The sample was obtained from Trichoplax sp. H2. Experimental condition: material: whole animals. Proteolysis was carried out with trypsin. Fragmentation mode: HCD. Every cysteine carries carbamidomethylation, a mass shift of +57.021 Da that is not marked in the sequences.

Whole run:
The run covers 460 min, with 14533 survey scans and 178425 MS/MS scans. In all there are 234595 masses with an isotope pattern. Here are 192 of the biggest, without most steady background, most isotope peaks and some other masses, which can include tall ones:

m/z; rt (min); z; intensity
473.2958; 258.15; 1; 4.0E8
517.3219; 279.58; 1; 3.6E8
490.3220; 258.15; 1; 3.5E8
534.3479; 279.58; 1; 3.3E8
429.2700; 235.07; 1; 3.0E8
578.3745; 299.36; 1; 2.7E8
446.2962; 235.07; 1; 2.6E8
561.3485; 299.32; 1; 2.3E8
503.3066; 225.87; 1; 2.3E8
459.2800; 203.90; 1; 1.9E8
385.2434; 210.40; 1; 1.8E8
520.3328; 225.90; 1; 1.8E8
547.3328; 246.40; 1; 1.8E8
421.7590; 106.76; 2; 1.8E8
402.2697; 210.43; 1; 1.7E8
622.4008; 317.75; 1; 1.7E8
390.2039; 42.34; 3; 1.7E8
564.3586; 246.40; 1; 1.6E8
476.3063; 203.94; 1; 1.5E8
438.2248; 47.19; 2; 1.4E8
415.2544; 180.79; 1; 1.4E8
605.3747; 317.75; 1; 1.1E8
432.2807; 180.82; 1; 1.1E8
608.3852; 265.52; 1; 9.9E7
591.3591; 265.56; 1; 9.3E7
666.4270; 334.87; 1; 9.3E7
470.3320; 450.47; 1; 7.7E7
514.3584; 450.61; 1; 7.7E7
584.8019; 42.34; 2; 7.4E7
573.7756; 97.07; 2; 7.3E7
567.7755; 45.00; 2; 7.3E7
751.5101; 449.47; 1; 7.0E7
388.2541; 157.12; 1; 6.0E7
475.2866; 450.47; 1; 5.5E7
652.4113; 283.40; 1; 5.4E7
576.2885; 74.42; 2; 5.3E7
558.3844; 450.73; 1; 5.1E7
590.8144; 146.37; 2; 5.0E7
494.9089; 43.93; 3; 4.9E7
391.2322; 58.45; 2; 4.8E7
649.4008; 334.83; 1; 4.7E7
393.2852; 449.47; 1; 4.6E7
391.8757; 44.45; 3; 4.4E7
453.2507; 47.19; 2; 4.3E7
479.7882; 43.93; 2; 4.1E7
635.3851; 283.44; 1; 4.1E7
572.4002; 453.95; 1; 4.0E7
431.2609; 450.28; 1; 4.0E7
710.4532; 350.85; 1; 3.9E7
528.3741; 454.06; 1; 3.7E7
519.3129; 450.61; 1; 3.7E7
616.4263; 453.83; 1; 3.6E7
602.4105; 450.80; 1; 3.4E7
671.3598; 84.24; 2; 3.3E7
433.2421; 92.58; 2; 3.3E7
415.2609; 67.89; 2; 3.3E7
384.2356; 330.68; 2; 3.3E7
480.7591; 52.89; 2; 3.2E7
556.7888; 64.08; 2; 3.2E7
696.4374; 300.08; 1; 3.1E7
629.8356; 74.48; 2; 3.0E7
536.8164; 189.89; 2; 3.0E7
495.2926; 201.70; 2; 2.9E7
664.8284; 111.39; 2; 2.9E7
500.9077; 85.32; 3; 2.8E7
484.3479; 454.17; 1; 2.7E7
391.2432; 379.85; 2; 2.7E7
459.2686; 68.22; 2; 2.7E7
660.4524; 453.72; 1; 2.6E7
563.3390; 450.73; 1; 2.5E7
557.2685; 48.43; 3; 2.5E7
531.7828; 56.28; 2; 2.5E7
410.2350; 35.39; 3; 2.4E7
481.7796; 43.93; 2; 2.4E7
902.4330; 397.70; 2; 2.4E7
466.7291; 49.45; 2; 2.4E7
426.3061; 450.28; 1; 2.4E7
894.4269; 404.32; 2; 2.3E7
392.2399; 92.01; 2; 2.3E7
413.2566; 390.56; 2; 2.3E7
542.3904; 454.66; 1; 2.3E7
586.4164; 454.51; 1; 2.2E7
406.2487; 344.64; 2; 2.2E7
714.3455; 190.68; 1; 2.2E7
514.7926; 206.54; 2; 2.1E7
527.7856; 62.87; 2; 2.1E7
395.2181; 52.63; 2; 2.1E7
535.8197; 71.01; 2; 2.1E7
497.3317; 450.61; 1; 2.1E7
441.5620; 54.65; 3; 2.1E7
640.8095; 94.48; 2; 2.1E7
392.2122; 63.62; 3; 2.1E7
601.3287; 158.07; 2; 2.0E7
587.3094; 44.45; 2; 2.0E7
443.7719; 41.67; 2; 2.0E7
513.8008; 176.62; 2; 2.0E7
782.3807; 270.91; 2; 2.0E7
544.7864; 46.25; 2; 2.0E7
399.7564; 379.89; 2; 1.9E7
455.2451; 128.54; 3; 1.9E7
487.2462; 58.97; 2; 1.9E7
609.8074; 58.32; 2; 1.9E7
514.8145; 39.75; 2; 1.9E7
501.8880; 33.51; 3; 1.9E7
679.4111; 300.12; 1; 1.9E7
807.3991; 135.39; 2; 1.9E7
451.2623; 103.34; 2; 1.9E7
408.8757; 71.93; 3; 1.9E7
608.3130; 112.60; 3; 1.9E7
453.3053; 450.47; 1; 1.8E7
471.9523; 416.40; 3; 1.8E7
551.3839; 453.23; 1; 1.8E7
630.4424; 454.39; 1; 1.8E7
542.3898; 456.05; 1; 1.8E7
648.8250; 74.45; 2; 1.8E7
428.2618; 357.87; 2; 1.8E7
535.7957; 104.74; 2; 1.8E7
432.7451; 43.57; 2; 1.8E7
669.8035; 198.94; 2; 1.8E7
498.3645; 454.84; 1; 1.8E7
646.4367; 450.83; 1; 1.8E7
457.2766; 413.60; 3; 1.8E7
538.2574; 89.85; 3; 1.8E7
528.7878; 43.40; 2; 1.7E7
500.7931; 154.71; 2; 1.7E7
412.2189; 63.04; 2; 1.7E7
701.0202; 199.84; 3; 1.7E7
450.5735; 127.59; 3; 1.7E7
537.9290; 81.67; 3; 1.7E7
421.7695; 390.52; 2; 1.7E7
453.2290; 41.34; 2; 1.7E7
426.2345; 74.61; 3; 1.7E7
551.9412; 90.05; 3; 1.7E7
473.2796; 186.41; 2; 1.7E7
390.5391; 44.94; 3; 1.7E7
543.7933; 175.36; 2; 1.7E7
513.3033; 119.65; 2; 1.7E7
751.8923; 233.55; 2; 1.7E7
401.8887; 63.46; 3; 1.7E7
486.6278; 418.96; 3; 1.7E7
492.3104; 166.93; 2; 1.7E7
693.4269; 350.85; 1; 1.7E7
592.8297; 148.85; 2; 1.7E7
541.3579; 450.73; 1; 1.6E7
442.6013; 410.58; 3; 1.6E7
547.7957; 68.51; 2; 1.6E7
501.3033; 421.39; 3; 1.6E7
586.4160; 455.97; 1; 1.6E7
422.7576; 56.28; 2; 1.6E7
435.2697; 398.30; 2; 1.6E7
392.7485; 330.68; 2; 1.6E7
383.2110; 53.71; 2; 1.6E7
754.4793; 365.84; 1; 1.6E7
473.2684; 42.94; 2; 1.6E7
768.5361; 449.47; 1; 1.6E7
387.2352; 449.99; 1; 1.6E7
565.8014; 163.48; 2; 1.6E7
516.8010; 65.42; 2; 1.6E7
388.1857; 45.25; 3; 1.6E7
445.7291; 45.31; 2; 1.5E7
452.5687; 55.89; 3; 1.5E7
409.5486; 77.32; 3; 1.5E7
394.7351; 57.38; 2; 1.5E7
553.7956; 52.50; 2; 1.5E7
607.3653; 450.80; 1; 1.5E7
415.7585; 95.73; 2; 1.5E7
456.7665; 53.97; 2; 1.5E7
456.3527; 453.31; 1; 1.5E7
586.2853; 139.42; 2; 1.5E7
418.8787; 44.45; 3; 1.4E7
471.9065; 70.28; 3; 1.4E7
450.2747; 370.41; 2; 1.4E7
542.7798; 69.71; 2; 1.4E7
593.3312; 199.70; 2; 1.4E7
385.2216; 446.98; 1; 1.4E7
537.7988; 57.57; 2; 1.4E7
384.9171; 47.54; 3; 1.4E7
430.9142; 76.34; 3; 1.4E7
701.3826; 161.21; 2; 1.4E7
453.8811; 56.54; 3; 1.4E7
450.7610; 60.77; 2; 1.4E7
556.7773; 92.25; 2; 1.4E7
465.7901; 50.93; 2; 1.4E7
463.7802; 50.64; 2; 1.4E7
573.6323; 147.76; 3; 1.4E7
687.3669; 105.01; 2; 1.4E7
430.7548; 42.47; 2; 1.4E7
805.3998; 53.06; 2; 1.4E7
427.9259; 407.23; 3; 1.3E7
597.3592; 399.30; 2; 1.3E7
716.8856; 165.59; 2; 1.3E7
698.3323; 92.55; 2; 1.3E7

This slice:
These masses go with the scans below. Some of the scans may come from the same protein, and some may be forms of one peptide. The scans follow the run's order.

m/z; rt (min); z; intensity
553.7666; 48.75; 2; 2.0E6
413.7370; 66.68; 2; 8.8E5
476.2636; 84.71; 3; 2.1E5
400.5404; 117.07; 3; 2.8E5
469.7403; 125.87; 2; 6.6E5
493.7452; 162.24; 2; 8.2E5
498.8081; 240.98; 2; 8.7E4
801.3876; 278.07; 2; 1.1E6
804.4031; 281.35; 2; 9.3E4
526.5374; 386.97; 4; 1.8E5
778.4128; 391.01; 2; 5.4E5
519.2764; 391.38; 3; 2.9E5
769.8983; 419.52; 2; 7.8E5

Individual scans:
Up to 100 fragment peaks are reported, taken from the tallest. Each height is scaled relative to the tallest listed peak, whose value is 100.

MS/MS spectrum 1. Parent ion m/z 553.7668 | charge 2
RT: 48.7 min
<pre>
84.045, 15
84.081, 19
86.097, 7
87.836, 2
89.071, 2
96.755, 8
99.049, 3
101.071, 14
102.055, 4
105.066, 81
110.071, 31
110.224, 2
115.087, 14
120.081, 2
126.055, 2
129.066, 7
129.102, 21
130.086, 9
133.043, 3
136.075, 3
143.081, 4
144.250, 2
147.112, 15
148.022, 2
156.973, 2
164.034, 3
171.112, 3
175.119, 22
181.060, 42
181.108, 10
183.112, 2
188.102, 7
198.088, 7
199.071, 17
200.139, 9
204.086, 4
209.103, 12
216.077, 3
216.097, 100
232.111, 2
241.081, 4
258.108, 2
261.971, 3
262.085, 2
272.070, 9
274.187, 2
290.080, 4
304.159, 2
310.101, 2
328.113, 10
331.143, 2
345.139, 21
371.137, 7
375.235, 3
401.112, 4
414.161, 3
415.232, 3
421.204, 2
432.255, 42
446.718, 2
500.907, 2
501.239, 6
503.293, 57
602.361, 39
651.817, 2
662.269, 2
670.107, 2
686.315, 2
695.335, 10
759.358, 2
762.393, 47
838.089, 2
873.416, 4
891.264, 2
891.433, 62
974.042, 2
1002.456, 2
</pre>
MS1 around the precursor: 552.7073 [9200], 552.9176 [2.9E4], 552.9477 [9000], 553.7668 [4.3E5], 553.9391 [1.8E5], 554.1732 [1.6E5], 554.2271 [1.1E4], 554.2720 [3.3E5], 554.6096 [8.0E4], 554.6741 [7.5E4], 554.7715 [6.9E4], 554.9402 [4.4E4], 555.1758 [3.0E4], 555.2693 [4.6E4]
Proposed sequence: SQECVAGTVR, probability 99%
Source protein: Argininosuccinate synthase (TRIADDRAFT_21771, B3RNC9, Trichoplax adhaerens)
Annotation:
b2 216.097
y8 891.433
y5 503.293
y7 762.393
y4 432.255
y6 602.361
y1 175.119
b3 345.139
b2-NH3 199.071
imm(E-H2O) 84.045
imm(Q) 101.071
b3-NH3 328.113
internal EC-H2O 272.070
a2 188.102
internal AG 129.066
b2-H2O 198.088
y9-H2O++ 501.239
internal EC 290.080
y8-H2O 873.416
imm(E) 102.055
imm(C(cam)) 133.043
y3 375.235
internal VA 171.112
y4-NH3 415.232
y2 274.187
y9-NH3 1002.456
internal QE 258.108
internal CVA 331.143
internal EC-CO 262.085

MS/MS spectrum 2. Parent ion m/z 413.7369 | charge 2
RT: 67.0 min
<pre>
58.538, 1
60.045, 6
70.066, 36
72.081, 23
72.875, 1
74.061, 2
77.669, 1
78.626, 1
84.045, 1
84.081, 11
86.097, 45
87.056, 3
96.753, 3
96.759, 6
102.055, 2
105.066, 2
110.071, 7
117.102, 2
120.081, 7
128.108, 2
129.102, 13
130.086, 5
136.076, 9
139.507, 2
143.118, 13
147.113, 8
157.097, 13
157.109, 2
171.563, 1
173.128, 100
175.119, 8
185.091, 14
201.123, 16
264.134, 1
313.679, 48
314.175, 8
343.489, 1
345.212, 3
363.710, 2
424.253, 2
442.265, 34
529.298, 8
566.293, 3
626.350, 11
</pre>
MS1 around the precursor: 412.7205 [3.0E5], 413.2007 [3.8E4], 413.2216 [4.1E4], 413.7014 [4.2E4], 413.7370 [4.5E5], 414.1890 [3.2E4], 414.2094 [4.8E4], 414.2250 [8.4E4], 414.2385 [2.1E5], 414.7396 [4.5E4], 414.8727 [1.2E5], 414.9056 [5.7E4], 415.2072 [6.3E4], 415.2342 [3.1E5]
Proposed sequence: unknown

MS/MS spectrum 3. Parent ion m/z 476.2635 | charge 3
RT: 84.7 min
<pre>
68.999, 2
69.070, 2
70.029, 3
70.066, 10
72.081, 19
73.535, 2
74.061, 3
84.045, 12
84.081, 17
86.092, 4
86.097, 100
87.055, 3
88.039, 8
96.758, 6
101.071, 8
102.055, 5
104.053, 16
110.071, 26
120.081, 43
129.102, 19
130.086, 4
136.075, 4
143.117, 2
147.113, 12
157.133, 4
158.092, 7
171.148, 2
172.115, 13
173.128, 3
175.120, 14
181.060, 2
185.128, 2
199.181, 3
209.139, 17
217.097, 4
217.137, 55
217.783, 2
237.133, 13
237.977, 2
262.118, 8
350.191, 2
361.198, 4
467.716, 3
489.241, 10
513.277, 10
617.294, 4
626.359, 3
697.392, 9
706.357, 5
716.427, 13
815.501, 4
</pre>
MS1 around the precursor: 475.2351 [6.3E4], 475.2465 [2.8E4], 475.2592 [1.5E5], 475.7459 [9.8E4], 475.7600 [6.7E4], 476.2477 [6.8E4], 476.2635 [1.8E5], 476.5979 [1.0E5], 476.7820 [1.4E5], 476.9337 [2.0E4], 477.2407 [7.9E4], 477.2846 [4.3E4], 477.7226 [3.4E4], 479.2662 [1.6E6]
Proposed sequence: RQVEIALQENAR, probability 98%
Source protein: Argininosuccinate synthase (TRIADDRAFT_21771, B3RNC9, Trichoplax adhaerens)
Annotation:
imm(L/I) 86.097
imm(V) 72.081
y1 175.120
imm(E-H2O) 84.045
b4 513.277
y4 489.241
b6 697.392
imm(Q) 101.071
y1-NH3 158.092
imm(E) 102.055
y5 617.294
b5 626.359
imm(N) 87.055

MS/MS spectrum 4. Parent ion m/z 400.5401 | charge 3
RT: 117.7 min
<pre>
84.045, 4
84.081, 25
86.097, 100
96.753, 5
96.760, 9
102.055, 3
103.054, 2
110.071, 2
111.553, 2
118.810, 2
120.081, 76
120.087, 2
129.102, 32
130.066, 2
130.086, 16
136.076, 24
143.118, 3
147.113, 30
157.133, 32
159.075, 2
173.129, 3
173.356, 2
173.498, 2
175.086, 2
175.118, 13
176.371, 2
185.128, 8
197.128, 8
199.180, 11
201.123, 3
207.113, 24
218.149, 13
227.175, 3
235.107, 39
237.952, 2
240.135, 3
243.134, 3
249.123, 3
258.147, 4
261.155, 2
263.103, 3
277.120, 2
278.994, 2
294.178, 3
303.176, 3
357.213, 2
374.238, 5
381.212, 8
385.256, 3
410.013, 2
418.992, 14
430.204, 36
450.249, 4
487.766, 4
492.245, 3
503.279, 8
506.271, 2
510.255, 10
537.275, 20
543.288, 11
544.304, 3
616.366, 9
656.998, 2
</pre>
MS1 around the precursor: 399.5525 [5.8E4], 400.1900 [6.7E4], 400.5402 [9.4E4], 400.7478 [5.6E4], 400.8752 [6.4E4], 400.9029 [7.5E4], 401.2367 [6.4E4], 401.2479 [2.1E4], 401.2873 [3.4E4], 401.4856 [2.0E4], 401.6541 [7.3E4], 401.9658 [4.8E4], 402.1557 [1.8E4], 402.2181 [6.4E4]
Proposed sequence: GRTDLFEYAK, probability 99%
Source protein: Argininosuccinate synthase (TRIADDRAFT_21771, B3RNC9, Trichoplax adhaerens)
Annotation:
imm(L/I) 86.097
imm(F) 120.081
internal YA 235.107
b4 430.204
y1-H2O 129.102
y1 147.113
imm(K-NH3) 84.081
imm(Y) 136.076
internal YA-CO 207.113
y1-NH3 130.086
y2 218.149
b5 543.288
y4 510.255
y3 381.212
imm(E-H2O) 84.045
imm(E) 102.055
y4-H2O 492.245
internal FE-CO 249.123
y2-NH3 201.123
internal FE 277.120

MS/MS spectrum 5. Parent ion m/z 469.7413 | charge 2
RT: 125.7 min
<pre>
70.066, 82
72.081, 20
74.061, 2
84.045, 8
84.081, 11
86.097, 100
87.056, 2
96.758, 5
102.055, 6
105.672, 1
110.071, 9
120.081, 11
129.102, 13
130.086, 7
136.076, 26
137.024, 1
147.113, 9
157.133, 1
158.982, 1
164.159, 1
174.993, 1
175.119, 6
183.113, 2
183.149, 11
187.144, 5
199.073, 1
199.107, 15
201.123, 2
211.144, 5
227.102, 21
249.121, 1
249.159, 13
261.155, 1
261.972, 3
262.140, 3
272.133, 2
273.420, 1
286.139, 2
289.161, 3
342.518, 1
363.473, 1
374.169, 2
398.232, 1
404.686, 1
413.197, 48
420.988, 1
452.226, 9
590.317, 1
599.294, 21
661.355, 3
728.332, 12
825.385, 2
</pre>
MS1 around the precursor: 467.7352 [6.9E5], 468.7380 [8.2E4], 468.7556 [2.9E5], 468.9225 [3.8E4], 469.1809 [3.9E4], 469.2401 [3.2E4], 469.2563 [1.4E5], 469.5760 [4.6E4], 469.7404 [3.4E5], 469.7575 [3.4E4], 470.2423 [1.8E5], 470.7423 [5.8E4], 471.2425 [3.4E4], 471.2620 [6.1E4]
Proposed sequence: LPEFYNR, probability 99%
Source protein: Argininosuccinate synthase (TRIADDRAFT_21771, B3RNC9, Trichoplax adhaerens)
Annotation:
imm(L/I) 86.097
imm(P) 70.066
y6++ 413.197
imm(Y) 136.076
internal PE 227.102
y4 599.294
internal PE-CO 199.107
y5 728.332
a2 183.149
imm(F) 120.081
y3 452.226
imm(E-H2O) 84.045
imm(E) 102.055
y1 175.119
b2 211.144
y2 289.161
y6 825.385
internal PEF 374.169
imm(N) 87.056
y2-NH3 272.133
y6-NH3++ 404.686

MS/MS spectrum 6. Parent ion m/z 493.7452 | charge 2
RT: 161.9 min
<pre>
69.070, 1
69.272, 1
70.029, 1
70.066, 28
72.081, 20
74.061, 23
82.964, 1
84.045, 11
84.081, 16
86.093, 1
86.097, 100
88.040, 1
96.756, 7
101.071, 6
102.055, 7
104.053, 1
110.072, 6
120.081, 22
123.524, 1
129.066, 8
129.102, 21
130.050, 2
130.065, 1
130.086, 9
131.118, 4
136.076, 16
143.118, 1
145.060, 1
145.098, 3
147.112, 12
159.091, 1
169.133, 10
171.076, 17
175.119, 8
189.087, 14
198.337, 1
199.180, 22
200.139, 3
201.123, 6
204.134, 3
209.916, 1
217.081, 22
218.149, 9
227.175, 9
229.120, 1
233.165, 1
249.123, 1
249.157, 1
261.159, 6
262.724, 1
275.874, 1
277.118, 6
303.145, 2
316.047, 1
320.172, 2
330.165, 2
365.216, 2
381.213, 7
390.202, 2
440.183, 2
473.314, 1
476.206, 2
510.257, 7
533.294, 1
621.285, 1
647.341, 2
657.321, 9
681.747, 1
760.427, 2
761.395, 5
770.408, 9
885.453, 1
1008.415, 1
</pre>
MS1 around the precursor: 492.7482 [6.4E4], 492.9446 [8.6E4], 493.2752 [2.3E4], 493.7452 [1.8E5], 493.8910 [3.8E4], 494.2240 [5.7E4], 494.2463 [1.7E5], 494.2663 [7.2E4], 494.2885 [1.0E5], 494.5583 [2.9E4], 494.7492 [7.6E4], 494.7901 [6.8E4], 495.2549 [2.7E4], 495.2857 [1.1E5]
Compared with scan 4, the neutral mass is about 213.12 Da lighter. The peaks in common include that scan's y1, y2, y3 and y4. Shifted by that mass: that scan's b4 to 217.081 (b2 here), b5 to 330.165 (b3 here).
Proposed sequence: TDLFEYAK, probability 99%
Source protein: Argininosuccinate synthase (TRIADDRAFT_21771, B3RNC9, Trichoplax adhaerens)
Annotation:
imm(L/I) 86.097
a1 74.061
imm(F) 120.081
b2 217.081
y1-H2O 129.102
imm(K-NH3) 84.081
imm(Y) 136.076
a2 189.087
y1 147.112
imm(E-H2O) 84.045
y5 657.321
y2 218.149
y1-NH3 130.086
y6 770.408
y4 510.257
imm(E) 102.055
y3 381.213
y2-NH3 201.123
internal LF 261.159
internal FE 277.118
y2-H2O 200.139
internal FEY 440.183
internal LFE 390.202
b3 330.165
internal FE-CO 249.123
internal LF-CO 233.165
internal DL 229.120
imm(D) 88.040

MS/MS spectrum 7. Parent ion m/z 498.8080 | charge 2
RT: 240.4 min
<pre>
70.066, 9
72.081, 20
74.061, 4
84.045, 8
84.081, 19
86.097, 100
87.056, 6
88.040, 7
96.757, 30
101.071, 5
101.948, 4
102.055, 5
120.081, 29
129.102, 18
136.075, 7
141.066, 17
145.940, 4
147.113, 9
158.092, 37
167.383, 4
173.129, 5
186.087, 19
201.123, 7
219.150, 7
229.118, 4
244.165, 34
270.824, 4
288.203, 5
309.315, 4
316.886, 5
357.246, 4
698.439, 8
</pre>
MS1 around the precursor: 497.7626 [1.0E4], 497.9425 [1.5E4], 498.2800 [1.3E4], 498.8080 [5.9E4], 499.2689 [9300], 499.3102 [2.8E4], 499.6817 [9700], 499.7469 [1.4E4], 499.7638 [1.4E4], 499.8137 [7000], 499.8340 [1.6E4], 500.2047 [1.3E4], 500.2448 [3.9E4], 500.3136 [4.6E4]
Proposed sequence: NALDIILPK, probability 99%
Source protein: Adenylosuccinate lyase (TRIADDRAFT_20946, B3RQ98, Trichoplax adhaerens)
Annotation:
imm(L/I) 86.097
a2 158.092
y2 244.165
b2 186.087
imm(K-NH3) 84.081
y1-H2O 129.102
imm(P) 70.066
y1 147.113
y6 698.439
imm(D) 88.040
internal LD-CO 201.123
a1 87.056
internal LD 229.118
y3 357.246

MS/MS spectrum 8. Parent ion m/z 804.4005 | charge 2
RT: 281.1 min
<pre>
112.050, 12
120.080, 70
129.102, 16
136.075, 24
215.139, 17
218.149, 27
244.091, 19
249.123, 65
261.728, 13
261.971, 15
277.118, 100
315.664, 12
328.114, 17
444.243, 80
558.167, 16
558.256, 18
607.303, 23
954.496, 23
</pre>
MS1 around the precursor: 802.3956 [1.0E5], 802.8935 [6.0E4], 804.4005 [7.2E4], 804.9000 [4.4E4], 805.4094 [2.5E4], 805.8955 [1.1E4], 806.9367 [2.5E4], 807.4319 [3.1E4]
Proposed sequence: FELTYYALYPEAK, probability 90%
Source protein: Argininosuccinate synthase (TRIADDRAFT_21771, B3RNC9, Trichoplax adhaerens)
Annotation:
b2 277.118
y4 444.243
imm(F) 120.080
a2 249.123
y2 218.149
imm(Y) 136.075
y5 607.303
y8 954.496
internal LT 215.139
y1-H2O 129.102

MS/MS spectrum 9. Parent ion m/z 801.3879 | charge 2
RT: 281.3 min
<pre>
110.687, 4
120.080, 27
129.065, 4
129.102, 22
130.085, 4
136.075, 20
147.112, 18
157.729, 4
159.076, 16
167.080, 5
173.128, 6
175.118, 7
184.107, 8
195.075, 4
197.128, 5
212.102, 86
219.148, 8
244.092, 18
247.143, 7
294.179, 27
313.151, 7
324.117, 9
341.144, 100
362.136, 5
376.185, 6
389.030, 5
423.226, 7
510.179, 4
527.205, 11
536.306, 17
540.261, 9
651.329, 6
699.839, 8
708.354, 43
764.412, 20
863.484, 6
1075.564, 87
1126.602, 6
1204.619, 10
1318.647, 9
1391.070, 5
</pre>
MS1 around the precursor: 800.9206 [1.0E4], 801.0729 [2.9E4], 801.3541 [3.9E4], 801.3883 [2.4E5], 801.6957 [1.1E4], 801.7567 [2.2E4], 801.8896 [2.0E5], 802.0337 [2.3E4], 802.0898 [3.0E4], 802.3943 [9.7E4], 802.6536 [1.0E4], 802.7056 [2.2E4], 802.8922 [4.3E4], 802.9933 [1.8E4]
Proposed sequence: DAPNEPDVLDIEFK, probability 99%
Source protein: Argininosuccinate synthase (TRIADDRAFT_21771, B3RNC9, Trichoplax adhaerens)
Annotation:
internal PNE 341.144
y9 1075.564
internal PN 212.102
y12++ 708.354
y2 294.179
imm(F) 120.080
y1-H2O 129.102
y6 764.412
internal NE 244.092
y1 147.112
y4 536.306
a2 159.076
b5 527.205
y10 1204.619
internal PDVLD 540.261
y11 1318.647
internal PN-CO 184.107
y12-NH3++ 699.839
y3 423.226
y5 651.329
y7 863.484
b5-NH3 510.179
y1-NH3 130.085

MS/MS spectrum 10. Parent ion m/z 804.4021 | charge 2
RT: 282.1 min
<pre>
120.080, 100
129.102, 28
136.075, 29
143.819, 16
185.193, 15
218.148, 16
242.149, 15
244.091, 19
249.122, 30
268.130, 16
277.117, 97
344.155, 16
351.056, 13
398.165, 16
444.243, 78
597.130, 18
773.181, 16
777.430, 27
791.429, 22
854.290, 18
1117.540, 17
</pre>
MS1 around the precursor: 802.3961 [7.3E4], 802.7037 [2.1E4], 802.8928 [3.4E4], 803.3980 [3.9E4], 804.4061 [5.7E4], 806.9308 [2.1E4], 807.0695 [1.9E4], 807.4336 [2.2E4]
Same precursor as scan 8. The peaks in common include that scan's b2, y2 and y4.
Proposed sequence: FELTYYALYPEAK, probability 90%
Source protein: Argininosuccinate synthase (TRIADDRAFT_21771, B3RNC9, Trichoplax adhaerens)
Annotation:
imm(F) 120.080
b2 277.117
y4 444.243
a2 249.122
imm(Y) 136.075
y1-H2O 129.102
y7 791.429
y9 1117.540
y2 218.148

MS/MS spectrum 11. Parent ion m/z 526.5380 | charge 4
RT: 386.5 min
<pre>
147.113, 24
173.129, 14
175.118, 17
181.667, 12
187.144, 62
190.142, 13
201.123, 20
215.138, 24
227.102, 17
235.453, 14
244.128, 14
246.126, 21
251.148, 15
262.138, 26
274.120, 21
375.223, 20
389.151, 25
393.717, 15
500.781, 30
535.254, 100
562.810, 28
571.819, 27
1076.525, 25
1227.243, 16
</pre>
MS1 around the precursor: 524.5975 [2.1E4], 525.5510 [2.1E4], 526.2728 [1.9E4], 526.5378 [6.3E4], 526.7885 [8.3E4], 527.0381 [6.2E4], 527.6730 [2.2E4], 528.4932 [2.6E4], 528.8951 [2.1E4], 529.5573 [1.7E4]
Proposed sequence: AATILHVAHLDIEAICLDK, probability 90%
Source protein: Argininosuccinate synthase (TRIADDRAFT_21771, B3RNC9, Trichoplax adhaerens)
Annotation:
y4 535.254
internal TI-CO 187.144
b11-H2O++ 562.810
b11++ 571.819
y2 262.138
y9 1076.525
internal CLD 389.151
internal TI 215.138
y1 147.113
internal IC 274.120
internal IC-CO 246.126
y3 375.223
internal LH 251.148
b3 244.128

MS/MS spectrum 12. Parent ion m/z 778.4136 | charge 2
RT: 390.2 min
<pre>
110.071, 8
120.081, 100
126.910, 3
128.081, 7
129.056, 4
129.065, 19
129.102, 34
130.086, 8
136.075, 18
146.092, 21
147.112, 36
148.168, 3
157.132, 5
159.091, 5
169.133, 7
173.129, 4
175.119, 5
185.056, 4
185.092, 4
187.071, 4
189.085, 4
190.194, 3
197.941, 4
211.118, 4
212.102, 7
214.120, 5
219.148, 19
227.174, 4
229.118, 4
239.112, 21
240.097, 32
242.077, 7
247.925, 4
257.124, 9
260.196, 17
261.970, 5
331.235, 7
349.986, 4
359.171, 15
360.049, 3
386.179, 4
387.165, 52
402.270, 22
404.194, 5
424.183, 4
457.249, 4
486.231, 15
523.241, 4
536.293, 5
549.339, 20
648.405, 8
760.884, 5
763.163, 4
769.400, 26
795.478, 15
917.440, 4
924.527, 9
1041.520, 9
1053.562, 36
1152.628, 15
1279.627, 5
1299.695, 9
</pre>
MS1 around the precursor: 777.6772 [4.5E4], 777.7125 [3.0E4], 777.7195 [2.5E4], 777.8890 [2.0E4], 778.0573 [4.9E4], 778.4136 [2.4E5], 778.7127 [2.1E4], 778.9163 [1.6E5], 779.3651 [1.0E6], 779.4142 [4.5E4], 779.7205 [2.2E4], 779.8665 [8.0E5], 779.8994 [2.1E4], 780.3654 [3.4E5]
Proposed sequence: QQFVEEFVFAAIK, probability 99%
Source protein: Argininosuccinate synthase (TRIADDRAFT_21771, B3RNC9, Trichoplax adhaerens)
Annotation:
imm(F) 120.081
b3-NH3 387.165
y1 147.112
y9 1053.562
y1-H2O 129.102
b2-NH3 240.097
precursor-H2O++ 769.400
y4 402.270
b2-H2O 239.112
y5 549.339
y2 260.196
b4-NH3 486.231
y10 1152.628
y7 795.478
b2 257.124
y8 924.527
y11 1299.695
y1-NH3 130.086
y6 648.405
y3 331.235
b3 404.194
internal VE 229.118
b3-H2O 386.179

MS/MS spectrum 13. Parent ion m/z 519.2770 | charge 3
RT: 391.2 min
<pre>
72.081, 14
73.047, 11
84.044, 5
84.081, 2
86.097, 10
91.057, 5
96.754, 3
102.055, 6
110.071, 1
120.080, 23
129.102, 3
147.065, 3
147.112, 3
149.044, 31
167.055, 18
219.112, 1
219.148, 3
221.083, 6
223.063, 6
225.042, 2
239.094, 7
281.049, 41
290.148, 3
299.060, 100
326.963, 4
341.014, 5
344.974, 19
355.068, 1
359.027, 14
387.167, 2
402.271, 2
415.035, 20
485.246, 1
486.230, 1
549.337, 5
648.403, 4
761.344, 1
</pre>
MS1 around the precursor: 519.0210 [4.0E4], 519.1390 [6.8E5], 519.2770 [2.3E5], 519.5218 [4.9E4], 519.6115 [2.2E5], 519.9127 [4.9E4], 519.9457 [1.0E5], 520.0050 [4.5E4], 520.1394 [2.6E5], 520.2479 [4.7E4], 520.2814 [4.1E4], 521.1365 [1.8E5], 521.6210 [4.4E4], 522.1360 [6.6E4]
Same neutral mass as scan 12, at another charge. Shared peaks include that scan's y1, y4, y5 and y6.
Proposed sequence: QQFVEEFVFAAIK, probability 90%
Source protein: Argininosuccinate synthase (TRIADDRAFT_21771, B3RNC9, Trichoplax adhaerens)
Annotation:
imm(F) 120.080
imm(V) 72.081
imm(L/I) 86.097
imm(E) 102.055
y5 549.337
imm(E-H2O) 84.044
y6 648.403
y1-H2O 129.102
y1 147.112
imm(K-NH3) 84.081
y4 402.271
b3-NH3 387.167
b4-NH3 486.230
b4-H2O 485.246
b6 761.344

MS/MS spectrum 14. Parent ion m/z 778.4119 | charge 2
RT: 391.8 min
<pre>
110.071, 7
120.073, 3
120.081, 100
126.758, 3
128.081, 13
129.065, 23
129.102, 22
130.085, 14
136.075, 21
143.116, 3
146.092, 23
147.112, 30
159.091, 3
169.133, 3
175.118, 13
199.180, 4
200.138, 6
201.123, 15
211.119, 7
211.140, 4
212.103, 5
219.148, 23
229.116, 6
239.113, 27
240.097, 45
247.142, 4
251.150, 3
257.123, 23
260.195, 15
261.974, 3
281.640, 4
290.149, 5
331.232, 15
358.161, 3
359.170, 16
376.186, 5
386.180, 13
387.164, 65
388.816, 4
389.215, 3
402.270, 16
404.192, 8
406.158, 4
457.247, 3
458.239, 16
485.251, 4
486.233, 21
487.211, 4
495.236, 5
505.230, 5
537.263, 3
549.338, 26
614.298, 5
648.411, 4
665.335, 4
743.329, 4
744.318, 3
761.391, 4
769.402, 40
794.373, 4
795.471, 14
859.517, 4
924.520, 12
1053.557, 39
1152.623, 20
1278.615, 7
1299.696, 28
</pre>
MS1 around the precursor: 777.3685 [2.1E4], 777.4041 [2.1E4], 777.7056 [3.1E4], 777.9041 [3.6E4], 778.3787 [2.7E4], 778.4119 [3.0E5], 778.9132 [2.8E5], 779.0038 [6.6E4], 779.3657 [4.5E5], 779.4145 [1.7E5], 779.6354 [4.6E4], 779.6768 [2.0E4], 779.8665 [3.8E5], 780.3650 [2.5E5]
Same neutral mass as scan 13, at another charge. The peaks in common include scan 13's y1, y4, y5 and y6.
Proposed sequence: QQFVEEFVFAAIK, probability 99%
Source protein: Argininosuccinate synthase (TRIADDRAFT_21771, B3RNC9, Trichoplax adhaerens)
Annotation:
imm(F) 120.081
b3-NH3 387.164
b2-NH3 240.097
precursor-H2O++ 769.402
y9 1053.557
y1 147.112
y11 1299.696
b2-H2O 239.113
y5 549.338
b2 257.123
internal FV-CO 219.148
y1-H2O 129.102
b4-NH3 486.233
y10 1152.623
y4 402.270
internal VE-CO 201.123
y3 331.232
y2 260.195
y7 795.471
y1-NH3 130.085
b3-H2O 386.180
y8 924.520
b3 404.192
b11-H2O 1278.615
internal VE 229.116
internal FAA 290.149
internal FVE 376.186
b5-H2O 614.298
internal FVEE 505.230
internal FV 247.142
b6-H2O 743.329
y6 648.411
b4-H2O 485.251
internal EEF 406.158
internal VFAA 389.215
b6-NH3 744.318
internal VEE 358.161

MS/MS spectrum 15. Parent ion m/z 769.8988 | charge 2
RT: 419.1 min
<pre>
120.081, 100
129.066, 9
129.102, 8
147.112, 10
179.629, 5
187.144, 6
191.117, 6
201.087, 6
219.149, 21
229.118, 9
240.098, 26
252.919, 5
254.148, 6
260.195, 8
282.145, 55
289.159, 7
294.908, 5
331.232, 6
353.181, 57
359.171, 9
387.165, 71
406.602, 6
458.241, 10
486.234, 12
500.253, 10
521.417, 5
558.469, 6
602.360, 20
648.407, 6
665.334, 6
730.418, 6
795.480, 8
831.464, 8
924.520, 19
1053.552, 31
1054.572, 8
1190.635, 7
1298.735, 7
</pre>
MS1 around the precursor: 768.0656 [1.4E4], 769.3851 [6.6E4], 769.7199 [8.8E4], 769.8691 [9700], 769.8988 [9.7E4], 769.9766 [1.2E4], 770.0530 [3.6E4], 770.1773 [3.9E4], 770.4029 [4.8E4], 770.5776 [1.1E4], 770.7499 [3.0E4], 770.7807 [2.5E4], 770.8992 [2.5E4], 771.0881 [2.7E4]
Compared with scan 14, the neutral mass is about 17.03 Da lighter. Shared peaks include scan 14's y1, y2, y3, y6, y7, y8 and y9. Moved by the same mass: scan 14's b2 to 240.098, b3 to 387.165.
Proposed sequence: [-17.0265]-QQFVEEFVFAAIK, probability 99%
Source protein: Argininosuccinate synthase (TRIADDRAFT_21771, B3RNC9, Trichoplax adhaerens)
Annotation:
imm(F) 120.081
b3 387.165
y9 1053.552
b2 240.098
y8 924.520
b4 486.234
y1 147.112
a4 458.241
a3 359.171
internal VE 229.118
y1-H2O 129.102
y2 260.195
y7 795.480
y3 331.232
y6 648.407

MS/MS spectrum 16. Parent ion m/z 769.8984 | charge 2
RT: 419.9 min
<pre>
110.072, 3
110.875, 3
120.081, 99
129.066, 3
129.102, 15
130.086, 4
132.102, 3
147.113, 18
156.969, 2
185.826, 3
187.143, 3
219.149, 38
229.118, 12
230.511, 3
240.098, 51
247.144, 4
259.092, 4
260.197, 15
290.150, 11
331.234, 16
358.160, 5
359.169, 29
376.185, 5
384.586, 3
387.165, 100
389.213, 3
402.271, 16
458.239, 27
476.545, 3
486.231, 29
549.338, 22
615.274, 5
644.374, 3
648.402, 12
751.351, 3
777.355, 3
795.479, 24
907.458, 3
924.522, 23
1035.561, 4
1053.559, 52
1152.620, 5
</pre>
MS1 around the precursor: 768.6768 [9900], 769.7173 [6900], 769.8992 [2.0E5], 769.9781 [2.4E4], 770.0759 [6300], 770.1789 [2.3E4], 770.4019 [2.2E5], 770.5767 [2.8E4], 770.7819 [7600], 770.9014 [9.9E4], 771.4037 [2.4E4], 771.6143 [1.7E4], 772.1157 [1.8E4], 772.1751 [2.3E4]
Same precursor as scan 15. The peaks in common include that scan's b4, y1, y2, y3, y6, y7, y8 and y9.
Proposed sequence: [-17.0265]-QQFVEEFVFAAIK, probability 99%
Source protein: Argininosuccinate synthase (TRIADDRAFT_21771, B3RNC9, Trichoplax adhaerens)
Annotation:
b3 387.165
imm(F) 120.081
y9 1053.559
b2 240.098
internal FV-CO 219.149
a3 359.169
b4 486.231
a4 458.239
y7 795.479
y8 924.522
y5 549.338
y1 147.113
y3 331.234
y4 402.271
y1-H2O 129.102
y2 260.197
y6 648.402
internal VE 229.118
internal FAA 290.150
b5 615.274
y10 1152.620
internal VEE 358.160
internal FVE 376.185
y1-NH3 130.086
internal FV 247.144
internal EE 259.092
y9-H2O 1035.561

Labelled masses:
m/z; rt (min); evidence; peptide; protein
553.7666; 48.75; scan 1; SQECVAGTVR; Argininosuccinate synthase (B3RNC9)
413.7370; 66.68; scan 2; unlabelled; -
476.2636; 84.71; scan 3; RQVEIALQENAR; Argininosuccinate synthase (B3RNC9)
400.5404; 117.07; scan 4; GRTDLFEYAK; Argininosuccinate synthase (B3RNC9)
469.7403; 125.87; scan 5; LPEFYNR; Argininosuccinate synthase (B3RNC9)
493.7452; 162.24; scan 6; TDLFEYAK; Argininosuccinate synthase (B3RNC9)
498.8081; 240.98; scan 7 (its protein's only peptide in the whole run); NALDIILPK; Adenylosuccinate lyase (B3RQ98) (rests on one peptide)
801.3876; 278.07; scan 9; DAPNEPDVLDIEFK; Argininosuccinate synthase (B3RNC9)
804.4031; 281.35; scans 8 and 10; FELTYYALYPEAK; Argininosuccinate synthase (B3RNC9)
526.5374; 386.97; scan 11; AATILHVAHLDIEAICLDK; Argininosuccinate synthase (B3RNC9)
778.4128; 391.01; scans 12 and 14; QQFVEEFVFAAIK; Argininosuccinate synthase (B3RNC9)
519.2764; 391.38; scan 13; QQFVEEFVFAAIK; Argininosuccinate synthase (B3RNC9)
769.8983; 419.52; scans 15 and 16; [-17.0265]-QQFVEEFVFAAIK; Argininosuccinate synthase (B3RNC9)

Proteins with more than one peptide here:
- Scans 1, 3, 4, 5, 6, 8, 9, 10, 11, 12, 13, 14, 15 and 16: 9 peptides of Argininosuccinate synthase (TRIADDRAFT_21771, B3RNC9, Trichoplax adhaerens). These scans cover residues 67-79, 102-113, 129-141, 148-154, 157-166, 216-229, 287-305 and 342-351 of its 399 residues.